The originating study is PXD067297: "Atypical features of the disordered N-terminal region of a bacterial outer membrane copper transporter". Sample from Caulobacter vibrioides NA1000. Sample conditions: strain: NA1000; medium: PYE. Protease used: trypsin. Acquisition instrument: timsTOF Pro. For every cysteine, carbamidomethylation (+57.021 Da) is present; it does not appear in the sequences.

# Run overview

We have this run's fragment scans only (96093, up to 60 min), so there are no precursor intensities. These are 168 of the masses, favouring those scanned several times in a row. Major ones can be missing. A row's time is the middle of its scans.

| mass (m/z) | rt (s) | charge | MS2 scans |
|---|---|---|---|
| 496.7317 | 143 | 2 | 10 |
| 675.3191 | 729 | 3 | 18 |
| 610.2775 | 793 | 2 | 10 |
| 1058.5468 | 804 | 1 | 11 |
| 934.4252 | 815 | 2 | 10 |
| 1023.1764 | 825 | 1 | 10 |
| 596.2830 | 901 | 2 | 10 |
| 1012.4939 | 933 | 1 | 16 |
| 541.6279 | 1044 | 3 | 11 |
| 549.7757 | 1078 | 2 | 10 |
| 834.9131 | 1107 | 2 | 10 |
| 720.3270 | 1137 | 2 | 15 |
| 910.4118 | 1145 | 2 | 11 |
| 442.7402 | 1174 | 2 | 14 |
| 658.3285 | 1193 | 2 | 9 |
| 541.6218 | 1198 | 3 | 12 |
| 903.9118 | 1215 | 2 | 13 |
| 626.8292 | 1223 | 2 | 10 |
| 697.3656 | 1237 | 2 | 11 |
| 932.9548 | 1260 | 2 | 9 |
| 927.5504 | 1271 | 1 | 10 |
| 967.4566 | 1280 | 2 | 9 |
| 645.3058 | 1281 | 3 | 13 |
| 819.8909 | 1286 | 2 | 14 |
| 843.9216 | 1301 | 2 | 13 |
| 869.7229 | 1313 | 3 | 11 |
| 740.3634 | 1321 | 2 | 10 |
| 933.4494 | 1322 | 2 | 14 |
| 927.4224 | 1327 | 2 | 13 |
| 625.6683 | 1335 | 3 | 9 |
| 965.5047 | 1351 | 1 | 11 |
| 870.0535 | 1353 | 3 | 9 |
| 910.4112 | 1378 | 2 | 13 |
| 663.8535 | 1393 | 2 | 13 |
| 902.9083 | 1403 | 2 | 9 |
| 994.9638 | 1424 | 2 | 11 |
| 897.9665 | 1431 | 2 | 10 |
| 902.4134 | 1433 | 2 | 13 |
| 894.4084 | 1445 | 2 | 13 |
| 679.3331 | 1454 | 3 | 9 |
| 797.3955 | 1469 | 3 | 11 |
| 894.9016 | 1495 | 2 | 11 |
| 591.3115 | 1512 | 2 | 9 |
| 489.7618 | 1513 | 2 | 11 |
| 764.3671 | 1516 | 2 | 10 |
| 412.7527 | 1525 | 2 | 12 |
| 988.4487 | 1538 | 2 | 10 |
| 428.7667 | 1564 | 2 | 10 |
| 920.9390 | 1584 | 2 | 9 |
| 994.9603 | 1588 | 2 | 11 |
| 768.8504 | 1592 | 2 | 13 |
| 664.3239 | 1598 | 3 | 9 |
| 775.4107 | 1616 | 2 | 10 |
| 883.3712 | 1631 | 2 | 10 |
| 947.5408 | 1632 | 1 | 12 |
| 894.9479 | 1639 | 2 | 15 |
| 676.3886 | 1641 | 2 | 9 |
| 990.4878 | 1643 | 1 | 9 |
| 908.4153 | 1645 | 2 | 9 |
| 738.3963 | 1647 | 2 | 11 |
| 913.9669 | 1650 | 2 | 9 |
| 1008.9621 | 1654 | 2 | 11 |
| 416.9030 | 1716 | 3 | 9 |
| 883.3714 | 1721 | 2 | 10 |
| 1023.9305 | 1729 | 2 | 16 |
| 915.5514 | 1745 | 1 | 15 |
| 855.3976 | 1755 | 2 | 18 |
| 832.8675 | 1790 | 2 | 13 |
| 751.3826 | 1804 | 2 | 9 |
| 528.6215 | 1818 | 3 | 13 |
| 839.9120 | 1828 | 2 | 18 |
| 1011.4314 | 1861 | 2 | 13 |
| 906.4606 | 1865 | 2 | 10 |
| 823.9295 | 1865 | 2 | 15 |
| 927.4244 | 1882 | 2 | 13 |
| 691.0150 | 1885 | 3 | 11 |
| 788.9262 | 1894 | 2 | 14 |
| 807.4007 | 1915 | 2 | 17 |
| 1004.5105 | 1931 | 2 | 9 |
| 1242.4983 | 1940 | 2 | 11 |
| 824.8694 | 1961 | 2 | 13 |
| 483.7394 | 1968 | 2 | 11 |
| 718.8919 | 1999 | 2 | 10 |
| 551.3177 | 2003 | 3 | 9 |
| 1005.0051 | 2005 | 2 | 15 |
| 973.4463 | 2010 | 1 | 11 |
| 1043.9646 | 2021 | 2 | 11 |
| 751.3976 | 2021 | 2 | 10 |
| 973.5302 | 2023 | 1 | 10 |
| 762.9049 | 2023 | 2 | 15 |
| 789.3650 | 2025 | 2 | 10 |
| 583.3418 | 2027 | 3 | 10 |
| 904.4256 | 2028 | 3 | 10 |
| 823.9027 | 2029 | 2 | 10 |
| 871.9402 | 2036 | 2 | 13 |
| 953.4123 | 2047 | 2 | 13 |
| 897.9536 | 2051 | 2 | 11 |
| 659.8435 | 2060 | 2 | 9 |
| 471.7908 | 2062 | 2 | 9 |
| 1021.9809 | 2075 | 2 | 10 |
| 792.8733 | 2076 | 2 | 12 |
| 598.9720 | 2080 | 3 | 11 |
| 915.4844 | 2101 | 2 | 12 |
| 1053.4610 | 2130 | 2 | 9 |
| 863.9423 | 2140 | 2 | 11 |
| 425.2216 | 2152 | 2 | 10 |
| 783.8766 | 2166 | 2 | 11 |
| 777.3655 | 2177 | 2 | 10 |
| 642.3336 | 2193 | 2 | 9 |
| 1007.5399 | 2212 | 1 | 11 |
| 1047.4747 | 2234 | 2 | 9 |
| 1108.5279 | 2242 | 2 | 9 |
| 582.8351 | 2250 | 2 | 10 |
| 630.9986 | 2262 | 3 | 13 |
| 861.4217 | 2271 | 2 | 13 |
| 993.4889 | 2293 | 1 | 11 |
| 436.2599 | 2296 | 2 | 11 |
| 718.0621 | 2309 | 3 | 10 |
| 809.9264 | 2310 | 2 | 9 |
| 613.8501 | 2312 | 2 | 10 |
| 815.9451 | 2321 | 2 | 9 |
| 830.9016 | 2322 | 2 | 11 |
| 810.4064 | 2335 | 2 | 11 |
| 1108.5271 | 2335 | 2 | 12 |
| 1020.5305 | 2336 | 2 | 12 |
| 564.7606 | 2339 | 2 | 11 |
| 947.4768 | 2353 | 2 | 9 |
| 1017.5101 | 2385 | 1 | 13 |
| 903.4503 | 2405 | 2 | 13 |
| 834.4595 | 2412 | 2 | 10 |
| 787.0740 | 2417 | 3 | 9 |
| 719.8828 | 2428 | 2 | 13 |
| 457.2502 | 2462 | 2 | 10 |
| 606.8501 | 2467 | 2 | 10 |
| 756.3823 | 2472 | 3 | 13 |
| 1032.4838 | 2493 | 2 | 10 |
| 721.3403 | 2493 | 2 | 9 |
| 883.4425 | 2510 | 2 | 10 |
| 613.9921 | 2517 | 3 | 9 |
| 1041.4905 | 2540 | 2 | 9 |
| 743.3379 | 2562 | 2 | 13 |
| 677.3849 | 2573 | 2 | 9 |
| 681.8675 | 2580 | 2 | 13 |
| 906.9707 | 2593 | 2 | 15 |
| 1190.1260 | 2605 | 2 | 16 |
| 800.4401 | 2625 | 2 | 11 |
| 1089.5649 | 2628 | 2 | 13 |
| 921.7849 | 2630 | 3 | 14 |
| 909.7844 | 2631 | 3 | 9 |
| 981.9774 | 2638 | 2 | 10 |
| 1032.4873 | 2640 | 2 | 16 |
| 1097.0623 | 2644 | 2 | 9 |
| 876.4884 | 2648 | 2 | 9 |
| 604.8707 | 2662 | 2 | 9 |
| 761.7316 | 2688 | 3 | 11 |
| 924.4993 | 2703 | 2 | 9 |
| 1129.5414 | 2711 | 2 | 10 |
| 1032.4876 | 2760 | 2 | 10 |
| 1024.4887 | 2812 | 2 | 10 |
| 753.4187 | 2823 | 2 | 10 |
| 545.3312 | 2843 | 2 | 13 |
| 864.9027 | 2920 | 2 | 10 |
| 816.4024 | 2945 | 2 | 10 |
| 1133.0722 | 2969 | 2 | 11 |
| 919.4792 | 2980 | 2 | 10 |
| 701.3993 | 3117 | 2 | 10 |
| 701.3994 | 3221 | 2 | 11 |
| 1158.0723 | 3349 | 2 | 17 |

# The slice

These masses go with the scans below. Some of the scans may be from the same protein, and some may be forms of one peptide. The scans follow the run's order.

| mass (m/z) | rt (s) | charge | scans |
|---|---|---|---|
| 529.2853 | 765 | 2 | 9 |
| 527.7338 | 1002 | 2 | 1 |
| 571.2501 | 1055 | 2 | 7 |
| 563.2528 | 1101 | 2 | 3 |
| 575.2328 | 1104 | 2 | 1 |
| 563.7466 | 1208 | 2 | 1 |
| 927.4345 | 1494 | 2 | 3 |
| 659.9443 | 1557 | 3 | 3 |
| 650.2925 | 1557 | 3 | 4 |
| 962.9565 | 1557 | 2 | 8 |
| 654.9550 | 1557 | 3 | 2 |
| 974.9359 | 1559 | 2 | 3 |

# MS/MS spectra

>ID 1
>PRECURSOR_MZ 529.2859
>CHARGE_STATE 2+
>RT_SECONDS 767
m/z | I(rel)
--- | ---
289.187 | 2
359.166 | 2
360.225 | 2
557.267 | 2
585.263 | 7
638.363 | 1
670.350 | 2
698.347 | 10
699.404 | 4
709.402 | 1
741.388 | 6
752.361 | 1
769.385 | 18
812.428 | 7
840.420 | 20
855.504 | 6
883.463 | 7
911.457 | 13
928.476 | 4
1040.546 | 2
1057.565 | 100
Top candidate: SDRPELAAAK [near certain, 99%]
Ion assignments: y3 at 289.187, b3 at 359.166, y4 at 360.225, a5 at 557.267, b5 at 585.263, a6 at 670.350, b6 at 698.347, y7 at 699.404, a7 at 741.388, b7-NH3 at 752.361, b7 at 769.385, a8 at 812.428, b8 at 840.420, y8 at 855.504, a9 at 883.463, b9 at 911.457, parent at 1057.565

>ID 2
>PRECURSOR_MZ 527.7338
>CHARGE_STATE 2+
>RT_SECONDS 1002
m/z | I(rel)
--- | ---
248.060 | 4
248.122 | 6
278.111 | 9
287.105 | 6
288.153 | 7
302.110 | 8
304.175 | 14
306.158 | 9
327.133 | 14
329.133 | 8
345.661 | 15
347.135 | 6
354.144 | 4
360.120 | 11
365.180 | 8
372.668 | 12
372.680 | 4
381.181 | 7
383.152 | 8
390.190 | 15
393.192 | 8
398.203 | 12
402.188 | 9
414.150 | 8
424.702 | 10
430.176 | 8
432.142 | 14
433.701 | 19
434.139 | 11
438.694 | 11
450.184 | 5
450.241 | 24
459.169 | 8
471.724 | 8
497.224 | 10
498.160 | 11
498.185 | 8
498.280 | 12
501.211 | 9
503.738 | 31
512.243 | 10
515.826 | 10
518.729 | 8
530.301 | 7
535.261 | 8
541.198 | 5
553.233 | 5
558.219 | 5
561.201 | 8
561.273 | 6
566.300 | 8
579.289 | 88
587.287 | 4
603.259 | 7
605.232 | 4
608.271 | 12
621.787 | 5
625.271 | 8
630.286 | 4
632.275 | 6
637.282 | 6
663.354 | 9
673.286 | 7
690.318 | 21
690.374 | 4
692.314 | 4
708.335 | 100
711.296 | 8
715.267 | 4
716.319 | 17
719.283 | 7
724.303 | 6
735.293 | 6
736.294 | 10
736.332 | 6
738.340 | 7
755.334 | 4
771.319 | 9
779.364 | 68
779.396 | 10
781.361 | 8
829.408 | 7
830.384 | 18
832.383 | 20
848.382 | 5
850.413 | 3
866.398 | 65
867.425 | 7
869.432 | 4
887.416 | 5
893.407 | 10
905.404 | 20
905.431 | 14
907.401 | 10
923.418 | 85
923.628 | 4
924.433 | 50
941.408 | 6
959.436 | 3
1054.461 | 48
Top candidate: MGSAEEFQR [near certain, 99%]
Ion assignments: b4-H2O at 329.133, y5-H2O 2+ at 345.661, b4 at 347.135, y6-H2O 2+ at 381.181, y6 2+ at 390.190, y7-H2O 2+ at 424.702, y7 2+ at 433.701, y3 at 450.241, parent-H2O 2+ at 518.729, y4-H2O at 561.273, y4 at 579.289, b6 at 605.232, y5-H2O at 690.318, y5 at 708.335, y6 at 779.364, y7-H2O at 848.382, y7 at 866.398, y8-H2O at 905.404, y8 at 923.418, parent at 1054.461

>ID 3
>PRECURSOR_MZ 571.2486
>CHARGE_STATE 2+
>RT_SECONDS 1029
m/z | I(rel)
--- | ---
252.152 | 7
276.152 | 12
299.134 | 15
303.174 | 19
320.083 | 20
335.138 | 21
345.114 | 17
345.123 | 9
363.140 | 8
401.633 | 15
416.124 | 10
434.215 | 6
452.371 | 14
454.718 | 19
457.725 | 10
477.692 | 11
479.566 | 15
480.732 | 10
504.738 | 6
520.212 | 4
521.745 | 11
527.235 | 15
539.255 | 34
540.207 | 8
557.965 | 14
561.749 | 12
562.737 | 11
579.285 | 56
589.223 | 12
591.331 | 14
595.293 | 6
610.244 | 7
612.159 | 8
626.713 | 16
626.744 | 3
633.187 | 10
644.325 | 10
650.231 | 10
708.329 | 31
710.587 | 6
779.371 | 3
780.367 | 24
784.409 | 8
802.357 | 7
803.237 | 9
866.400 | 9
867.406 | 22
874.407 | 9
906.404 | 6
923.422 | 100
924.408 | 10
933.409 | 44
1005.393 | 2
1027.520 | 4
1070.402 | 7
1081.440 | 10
Against scan 2, this peptide measures about 87.03 Da heavier. The peaks in common include scan 2's y4, y5, y6, y7 and y8.
Top candidate: AM[Oxidation]GSAEEFQR [near certain, 99%]
Ion assignments: b4-CH4SO at 299.134, y2 at 303.174, a4 at 335.138, b4-H2O at 345.123, b4 at 363.140, parent-CH4SO 2+ at 539.255, parent-NH3 2+ at 562.737, y4 at 579.285, y5 at 708.329, y6 at 779.371, y7 at 866.400, y8-NH3 at 906.404, y8 at 923.422

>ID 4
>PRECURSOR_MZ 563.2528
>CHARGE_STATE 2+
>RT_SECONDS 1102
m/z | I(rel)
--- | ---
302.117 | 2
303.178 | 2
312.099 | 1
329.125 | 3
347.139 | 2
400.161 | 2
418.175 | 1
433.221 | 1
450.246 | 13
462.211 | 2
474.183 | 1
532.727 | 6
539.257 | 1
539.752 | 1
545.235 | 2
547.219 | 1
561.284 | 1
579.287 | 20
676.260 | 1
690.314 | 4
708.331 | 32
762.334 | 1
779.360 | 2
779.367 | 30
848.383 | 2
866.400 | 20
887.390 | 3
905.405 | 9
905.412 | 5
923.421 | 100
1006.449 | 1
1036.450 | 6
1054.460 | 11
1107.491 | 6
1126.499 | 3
Relative to scan 3, the neutral mass is about 15.99 Da lighter. Shared peaks include that scan's y2, y4, y5, y6, y7 and y8. Moved by the same mass: that scan's b4 to 347.139.
Top candidate: AMGSAEEFQR [near certain, 99%]
Ion assignments: y2 at 303.178, b4-H2O at 329.125, b4 at 347.139, b5-H2O at 400.161, b5 at 418.175, y3-NH3 at 433.221, y3 at 450.246, y8 2+ at 462.211, b6 at 547.219, y4 at 579.287, b7 at 676.260, y5-H2O at 690.314, y5 at 708.331, y6-NH3 at 762.334, y6 at 779.367, y7-H2O at 848.383, y7 at 866.400, y8-H2O at 905.412, y8 at 923.421, y9-H2O at 1036.450, y9 at 1054.460

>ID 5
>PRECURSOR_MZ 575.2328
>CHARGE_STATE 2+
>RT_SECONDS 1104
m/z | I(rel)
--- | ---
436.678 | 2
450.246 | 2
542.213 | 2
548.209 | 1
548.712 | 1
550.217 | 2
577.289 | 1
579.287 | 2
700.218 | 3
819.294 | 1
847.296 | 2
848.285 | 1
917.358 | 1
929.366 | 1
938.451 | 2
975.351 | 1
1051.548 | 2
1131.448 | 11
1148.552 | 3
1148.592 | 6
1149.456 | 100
Top candidate: AMGSAEEFQR, carrying an aluminium ion in place of three protons (+23.958 Da) at an undetermined site [toss-up, 40%] or none of these [toss-up, 60%]
Ion assignments: y7-H2O 2+ at 436.678, y3 at 450.246, y4 at 579.287, b7 at 700.218, a8 at 819.294, b8 at 847.296, y8-H2O at 929.366, b9 at 975.351, parent at 1149.456

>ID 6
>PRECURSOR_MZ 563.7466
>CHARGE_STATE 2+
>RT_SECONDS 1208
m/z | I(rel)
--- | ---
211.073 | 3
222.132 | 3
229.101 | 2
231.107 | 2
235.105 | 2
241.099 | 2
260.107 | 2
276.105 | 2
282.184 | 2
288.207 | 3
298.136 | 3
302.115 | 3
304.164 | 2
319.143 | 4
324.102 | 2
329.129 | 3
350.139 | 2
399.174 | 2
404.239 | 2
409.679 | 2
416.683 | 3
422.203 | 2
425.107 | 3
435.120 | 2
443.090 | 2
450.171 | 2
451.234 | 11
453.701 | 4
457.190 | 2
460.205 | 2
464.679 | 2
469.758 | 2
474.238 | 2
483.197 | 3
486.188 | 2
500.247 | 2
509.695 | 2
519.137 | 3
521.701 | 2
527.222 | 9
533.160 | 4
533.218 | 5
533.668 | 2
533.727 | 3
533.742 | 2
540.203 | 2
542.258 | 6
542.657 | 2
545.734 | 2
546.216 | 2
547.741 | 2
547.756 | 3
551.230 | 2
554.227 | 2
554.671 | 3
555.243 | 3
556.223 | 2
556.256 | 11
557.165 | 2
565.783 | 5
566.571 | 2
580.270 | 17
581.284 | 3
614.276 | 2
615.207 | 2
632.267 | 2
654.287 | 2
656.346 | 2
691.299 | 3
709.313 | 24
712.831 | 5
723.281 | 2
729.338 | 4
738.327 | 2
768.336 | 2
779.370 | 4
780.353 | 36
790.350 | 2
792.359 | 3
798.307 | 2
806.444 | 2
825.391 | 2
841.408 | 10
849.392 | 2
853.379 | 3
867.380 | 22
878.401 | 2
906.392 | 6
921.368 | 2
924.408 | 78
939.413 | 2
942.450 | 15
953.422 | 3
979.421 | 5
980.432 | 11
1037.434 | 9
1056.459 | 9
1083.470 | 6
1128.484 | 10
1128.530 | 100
Against scan 4, the neutral mass is about 0.99 Da heavier. Shifted by that mass: scan 4's y2 to 304.164, y3 to 451.234, y4 to 580.270, y5 to 709.313, y6 to 780.353.
Top candidate: AMGSAEEFQ[Deamidated]R [near certain, 99%]
Ion assignments: b3 at 260.107, y2 at 304.164, b4-H2O at 329.129, y3 at 451.234, y8-H2O 2+ at 453.701, parent-NH3 2+ at 555.243, y4 at 580.270, y5-H2O at 691.299, y5 at 709.313, y6 at 780.353, y7 at 867.380, y8-H2O at 906.392, y8 at 924.408, y9-H2O at 1037.434

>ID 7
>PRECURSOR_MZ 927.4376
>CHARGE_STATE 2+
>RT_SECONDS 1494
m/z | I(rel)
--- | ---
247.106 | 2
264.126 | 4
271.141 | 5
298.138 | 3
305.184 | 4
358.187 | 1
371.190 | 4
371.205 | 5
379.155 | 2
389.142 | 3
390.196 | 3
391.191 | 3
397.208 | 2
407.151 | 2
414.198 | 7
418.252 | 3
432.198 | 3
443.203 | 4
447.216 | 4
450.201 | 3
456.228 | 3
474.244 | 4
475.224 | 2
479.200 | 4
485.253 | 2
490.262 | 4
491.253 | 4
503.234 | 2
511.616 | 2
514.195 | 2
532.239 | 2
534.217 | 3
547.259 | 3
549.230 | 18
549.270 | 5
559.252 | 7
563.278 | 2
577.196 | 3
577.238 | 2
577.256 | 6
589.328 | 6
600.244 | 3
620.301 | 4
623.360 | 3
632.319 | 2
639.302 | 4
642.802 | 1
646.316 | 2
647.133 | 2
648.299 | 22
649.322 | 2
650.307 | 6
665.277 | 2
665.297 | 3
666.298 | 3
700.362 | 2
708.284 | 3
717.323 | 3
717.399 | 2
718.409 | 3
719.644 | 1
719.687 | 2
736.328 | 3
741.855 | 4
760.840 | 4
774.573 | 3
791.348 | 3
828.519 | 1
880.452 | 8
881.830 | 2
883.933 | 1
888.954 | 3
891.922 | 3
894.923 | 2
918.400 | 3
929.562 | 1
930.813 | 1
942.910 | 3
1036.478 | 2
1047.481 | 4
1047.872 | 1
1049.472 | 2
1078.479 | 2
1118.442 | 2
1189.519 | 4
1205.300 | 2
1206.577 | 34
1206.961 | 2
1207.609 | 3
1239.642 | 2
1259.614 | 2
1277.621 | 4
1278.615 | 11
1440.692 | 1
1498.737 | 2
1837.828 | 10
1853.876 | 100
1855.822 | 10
Top candidate: AVDAGYAPNDYQVGQTGK [near certain, 99%]
Ion assignments: y3 at 305.184, b5 at 414.198, y5 at 490.262, a6 at 549.270, b6-H2O at 559.252, b6 at 577.256, y6 at 589.328, a7 at 620.301, y12 2+ at 639.302, b7 at 648.299, y7-NH3 at 700.362, PNDYQV internal at 717.323, y7 at 717.399, y8 at 880.452, y17 2+ at 891.922, y11 at 1206.577, y12-H2O at 1259.614, y12 at 1277.621, y13 at 1440.692, parent at 1853.876

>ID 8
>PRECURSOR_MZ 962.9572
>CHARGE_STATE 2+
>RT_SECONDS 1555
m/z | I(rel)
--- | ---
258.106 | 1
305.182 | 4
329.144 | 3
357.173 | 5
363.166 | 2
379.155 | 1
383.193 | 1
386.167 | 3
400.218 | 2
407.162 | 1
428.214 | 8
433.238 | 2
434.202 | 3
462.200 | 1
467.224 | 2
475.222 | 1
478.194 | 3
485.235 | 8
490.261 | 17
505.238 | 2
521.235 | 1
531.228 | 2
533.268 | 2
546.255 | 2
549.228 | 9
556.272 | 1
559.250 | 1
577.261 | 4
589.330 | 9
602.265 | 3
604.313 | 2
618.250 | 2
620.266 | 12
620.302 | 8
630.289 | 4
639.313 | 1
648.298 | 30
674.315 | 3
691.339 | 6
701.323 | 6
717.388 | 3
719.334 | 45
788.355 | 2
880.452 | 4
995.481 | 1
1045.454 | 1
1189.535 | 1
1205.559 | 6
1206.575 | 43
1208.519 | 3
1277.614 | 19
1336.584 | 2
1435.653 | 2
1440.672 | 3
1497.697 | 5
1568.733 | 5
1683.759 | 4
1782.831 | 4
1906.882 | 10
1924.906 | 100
Compared with scan 7, the neutral mass is about 71.04 Da heavier. Recurring here: that scan's y5, y6, y7, y8, y11, y12, y12 2+ and y13. Moved by the same mass: scan 7's b5 to 485.235 (b6 here), b6 to 648.298 (b7 here), b7 to 719.334 (b8 here).
Top candidate: AAVDAGYAPNDYQVGQTGK [near certain, 99%]
Ion assignments: y3 at 305.182, b4 at 357.173, AGYA internal at 363.166, a5 at 400.218, b5 at 428.214, y4 at 433.238, b6-H2O at 467.224, b6 at 485.235, y5 at 490.261, y10-H2O 2+ at 546.255, y6 at 589.330, PNDYQ internal at 618.250, a7 at 620.302, b7-H2O at 630.289, y12 2+ at 639.313, b7 at 648.298, a8 at 691.339, b8-H2O at 701.323, y7 at 717.388, b8 at 719.334, y8 at 880.452, y9 at 995.481, b11 at 1045.454, y11 at 1206.575, b12 at 1208.519, y12 at 1277.614, b13 at 1336.584, b14 at 1435.653, y13 at 1440.672, y14 at 1497.697, y15 at 1568.733, y16 at 1683.759, y17 at 1782.831, parent at 1924.906

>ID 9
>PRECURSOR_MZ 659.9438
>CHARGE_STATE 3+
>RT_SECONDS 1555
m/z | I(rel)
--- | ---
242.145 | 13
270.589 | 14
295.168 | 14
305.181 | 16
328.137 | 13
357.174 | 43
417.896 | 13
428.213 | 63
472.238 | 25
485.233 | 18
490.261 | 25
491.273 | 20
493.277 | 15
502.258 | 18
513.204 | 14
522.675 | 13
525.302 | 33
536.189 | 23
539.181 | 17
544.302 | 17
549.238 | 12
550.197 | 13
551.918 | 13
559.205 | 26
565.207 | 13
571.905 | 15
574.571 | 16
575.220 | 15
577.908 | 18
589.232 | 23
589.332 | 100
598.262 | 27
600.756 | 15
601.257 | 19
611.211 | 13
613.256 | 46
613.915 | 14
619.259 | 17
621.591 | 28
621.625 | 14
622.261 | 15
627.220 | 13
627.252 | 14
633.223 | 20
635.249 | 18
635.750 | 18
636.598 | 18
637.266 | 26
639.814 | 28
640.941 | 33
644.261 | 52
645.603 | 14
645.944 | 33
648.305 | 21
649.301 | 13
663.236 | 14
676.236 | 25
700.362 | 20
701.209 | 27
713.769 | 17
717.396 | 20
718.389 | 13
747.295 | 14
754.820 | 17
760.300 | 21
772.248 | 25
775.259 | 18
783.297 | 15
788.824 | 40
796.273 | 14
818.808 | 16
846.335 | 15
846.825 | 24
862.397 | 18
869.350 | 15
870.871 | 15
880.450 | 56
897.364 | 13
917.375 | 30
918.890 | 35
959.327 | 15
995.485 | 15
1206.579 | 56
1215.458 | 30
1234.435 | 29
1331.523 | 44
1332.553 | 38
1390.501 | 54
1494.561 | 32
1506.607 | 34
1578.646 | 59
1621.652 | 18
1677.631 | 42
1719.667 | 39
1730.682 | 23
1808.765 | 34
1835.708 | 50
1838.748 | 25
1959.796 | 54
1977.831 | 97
Top candidate: no peptide assigned

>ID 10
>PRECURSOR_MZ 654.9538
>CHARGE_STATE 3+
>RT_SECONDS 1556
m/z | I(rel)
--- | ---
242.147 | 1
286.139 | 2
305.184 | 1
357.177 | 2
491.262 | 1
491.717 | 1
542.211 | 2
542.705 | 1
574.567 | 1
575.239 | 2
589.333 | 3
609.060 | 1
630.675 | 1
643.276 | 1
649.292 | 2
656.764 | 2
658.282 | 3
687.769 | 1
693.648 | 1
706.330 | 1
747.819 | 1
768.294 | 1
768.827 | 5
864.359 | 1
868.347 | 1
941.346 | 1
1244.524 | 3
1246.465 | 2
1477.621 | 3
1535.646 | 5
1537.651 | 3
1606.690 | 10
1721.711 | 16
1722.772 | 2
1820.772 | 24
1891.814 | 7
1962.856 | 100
Against scan 8, this peptide measures about 37.94 Da heavier. Shared peaks include scan 8's b4, y3 and y6. Moved by the same mass, divided by the ion's charge: scan 8's b12 to 1246.465, y11 to 1244.524, y12 2+ to 658.282, y14 to 1535.646, y15 to 1606.690.
Top candidate: AAVDAGYAPNDYQVGQTGK plus a calcium ion in place of two protons (+37.947 Da), site not determined [very likely, 90%]
Ion assignments: b3 at 242.147, AVD internal at 286.139, y3 at 305.184, b4 at 357.177, y6 at 589.333, parent-NH3 3+ at 649.292, y12 2+ at 658.282, y11 at 1244.524, b12 at 1246.465, y14 at 1535.646, y15 at 1606.690, y16 at 1721.711, y17 at 1820.772, y18 at 1891.814, parent at 1962.856

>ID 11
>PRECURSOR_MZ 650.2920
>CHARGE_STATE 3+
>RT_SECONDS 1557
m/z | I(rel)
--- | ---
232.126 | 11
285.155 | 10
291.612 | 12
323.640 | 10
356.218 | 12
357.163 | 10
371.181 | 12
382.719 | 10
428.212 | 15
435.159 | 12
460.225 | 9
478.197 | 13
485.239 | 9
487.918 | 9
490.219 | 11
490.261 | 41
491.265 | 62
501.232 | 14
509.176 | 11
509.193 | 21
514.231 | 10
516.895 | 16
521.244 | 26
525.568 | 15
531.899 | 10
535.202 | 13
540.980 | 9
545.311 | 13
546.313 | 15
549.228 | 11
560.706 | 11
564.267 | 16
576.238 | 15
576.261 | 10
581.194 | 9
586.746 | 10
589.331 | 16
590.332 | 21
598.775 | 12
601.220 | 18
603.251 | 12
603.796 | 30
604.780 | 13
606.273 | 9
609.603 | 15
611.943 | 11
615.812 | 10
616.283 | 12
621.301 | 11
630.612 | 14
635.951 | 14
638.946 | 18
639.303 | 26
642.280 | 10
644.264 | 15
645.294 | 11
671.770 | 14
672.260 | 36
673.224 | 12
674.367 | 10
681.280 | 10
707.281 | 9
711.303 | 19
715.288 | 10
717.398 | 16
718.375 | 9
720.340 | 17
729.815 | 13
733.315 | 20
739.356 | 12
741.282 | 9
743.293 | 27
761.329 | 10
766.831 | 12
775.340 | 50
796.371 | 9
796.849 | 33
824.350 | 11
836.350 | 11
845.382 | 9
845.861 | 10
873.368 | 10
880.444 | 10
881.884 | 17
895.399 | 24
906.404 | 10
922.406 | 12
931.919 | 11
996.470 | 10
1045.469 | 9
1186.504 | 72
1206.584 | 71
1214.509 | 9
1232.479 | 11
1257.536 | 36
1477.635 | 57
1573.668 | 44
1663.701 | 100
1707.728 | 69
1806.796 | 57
Top candidate: none found

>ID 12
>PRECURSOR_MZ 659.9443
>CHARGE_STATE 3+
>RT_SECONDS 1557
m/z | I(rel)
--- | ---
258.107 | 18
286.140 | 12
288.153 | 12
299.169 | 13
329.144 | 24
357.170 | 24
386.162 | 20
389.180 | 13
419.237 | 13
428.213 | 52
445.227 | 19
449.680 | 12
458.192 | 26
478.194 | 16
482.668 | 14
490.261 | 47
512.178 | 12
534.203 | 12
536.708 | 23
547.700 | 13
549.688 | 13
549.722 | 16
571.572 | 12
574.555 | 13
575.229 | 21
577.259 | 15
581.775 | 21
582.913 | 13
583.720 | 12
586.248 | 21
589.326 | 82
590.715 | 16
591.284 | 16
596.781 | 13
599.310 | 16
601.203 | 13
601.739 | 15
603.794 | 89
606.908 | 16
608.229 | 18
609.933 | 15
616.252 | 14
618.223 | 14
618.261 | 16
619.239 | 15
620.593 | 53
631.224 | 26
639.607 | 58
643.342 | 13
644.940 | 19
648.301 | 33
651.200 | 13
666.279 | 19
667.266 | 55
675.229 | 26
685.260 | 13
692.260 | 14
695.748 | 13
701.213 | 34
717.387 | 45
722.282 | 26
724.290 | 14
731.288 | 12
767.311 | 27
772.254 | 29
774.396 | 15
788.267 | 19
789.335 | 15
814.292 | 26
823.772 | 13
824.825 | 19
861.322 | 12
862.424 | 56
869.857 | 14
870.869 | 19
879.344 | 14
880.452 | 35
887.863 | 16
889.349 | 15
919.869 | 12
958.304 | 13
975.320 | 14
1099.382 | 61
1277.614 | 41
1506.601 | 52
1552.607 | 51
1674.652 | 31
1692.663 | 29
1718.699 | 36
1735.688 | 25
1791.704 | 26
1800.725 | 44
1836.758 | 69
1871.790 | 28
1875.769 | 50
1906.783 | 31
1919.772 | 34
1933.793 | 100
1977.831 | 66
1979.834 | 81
Top candidate: no peptide assigned

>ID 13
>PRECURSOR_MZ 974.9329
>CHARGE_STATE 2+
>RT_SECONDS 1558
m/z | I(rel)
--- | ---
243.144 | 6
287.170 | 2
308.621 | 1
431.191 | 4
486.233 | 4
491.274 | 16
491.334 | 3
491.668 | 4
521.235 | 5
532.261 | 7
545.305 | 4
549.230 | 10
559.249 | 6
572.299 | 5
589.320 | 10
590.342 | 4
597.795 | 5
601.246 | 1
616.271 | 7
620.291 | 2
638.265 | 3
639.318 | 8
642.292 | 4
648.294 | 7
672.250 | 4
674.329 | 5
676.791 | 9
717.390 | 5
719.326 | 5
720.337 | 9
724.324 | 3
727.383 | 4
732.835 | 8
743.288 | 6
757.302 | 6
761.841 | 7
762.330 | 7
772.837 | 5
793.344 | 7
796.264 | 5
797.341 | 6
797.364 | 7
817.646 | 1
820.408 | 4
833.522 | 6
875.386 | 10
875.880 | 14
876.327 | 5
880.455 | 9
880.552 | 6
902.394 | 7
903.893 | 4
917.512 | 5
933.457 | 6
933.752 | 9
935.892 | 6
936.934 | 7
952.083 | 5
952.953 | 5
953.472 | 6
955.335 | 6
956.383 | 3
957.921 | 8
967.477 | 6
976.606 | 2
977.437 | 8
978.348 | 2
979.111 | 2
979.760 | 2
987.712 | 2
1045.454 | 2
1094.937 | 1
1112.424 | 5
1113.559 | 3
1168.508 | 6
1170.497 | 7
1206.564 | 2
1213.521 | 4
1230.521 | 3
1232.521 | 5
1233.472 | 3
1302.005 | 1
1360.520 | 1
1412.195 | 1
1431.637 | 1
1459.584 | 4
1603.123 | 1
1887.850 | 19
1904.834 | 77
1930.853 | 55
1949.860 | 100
Top candidate: AAVDAGYAPNDYQVGQTGK and an aluminium ion in place of three protons (+23.958 Da), position not fixed by the fragments [toss-up, 40%] or none of these [toss-up, 60%]
Ion assignments: y3-H2O at 287.170, y6-NH3 at 572.299, y6 at 589.320, y12-H2O 2+ at 642.292, b7 at 648.294, y7 at 717.390, b8 at 719.326, y13 2+ at 732.835, y8 at 880.455, y17 2+ at 903.893, y11-NH3 at 1213.521, y11 at 1230.521, b13 at 1360.520, b14 at 1459.584

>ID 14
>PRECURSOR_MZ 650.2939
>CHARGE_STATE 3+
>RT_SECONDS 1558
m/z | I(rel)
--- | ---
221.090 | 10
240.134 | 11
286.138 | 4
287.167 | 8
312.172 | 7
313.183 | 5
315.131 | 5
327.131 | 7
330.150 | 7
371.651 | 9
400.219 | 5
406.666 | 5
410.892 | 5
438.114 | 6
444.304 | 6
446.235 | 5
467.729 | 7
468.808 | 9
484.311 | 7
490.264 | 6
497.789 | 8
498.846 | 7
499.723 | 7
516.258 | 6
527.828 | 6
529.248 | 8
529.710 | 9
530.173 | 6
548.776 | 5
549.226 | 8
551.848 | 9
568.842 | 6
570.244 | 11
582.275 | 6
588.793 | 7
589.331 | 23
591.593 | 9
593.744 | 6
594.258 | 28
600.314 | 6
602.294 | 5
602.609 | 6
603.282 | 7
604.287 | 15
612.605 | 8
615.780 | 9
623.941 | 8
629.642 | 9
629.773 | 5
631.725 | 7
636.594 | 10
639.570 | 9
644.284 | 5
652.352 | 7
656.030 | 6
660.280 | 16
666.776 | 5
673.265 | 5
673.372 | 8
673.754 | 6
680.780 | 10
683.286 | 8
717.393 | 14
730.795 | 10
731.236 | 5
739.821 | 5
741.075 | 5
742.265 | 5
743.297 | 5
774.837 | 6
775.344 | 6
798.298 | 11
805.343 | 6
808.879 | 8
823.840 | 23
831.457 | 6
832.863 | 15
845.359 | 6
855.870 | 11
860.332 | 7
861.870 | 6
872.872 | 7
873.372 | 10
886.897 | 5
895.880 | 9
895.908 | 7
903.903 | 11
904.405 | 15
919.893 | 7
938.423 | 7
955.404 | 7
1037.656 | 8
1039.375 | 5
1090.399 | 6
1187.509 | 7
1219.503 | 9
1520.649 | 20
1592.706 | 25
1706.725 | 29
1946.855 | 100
Top candidate: AAVDAGYAPNDYQVGQTGK with an aluminium ion in place of three protons (+23.958 Da) (unlocalised) [toss-up, 40%] or none of these [toss-up, 60%]
Ion assignments: y5 at 490.264, y6 at 589.331, y11 2+ at 615.780, parent-H2O 3+ at 644.284, y7 at 717.393, y16-H2O 2+ at 845.359, y17 2+ at 903.903, y17 2+ isotope at 904.405, y15 at 1592.706

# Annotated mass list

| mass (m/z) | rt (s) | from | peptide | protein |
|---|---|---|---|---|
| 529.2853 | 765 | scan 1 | SDRPELAAAK | Electron transfer flavoprotein subunit alpha (A0A0H3C7R1) |
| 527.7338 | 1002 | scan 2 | MGSAEEFQR | Electron transfer flavoprotein subunit alpha (A0A0H3C7R1) |
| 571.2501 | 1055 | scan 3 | AM[Oxidation]GSAEEFQR | Electron transfer flavoprotein subunit alpha (A0A0H3C7R1) |
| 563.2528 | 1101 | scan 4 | AMGSAEEFQR | Electron transfer flavoprotein subunit alpha (A0A0H3C7R1) |
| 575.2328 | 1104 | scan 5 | AMGSAEEFQR and an aluminium ion in place of three protons (+23.958 Da), position not fixed by the fragments (only a guess) | Electron transfer flavoprotein subunit alpha (A0A0H3C7R1), if the peptide is right |
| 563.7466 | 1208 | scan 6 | AMGSAEEFQ[Deamidated]R | Electron transfer flavoprotein subunit alpha (A0A0H3C7R1) |
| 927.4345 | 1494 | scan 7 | AVDAGYAPNDYQVGQTGK | Electron transfer flavoprotein subunit alpha (A0A0H3C7R1) |
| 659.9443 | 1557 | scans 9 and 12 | unassigned | - |
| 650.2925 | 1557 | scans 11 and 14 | AAVDAGYAPNDYQVGQTGK, carrying an aluminium ion in place of three protons (+23.958 Da) at an undetermined site (only a guess) | Electron transfer flavoprotein subunit alpha (A0A0H3C7R1), if the peptide is right |
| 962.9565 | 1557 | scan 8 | AAVDAGYAPNDYQVGQTGK | Electron transfer flavoprotein subunit alpha (A0A0H3C7R1) |
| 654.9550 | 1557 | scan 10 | AAVDAGYAPNDYQVGQTGK + a calcium ion in place of two protons (+37.947 Da) (site open) | Electron transfer flavoprotein subunit alpha (A0A0H3C7R1) |
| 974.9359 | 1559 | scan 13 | AAVDAGYAPNDYQVGQTGK + an aluminium ion in place of three protons (+23.958 Da) (site open) (only a guess) | Electron transfer flavoprotein subunit alpha (A0A0H3C7R1), if the peptide is right |

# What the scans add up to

- Scans 1, 2, 3, 4, 6, 7, 8 and 10: 5 peptides of Electron transfer flavoprotein subunit alpha (CCNA_00763, A0A0H3C7R1). These scans cover residues 184-193, 201-210 and 228-246 of its 313 residues. Scans 5, 13 and 14 may belong here too.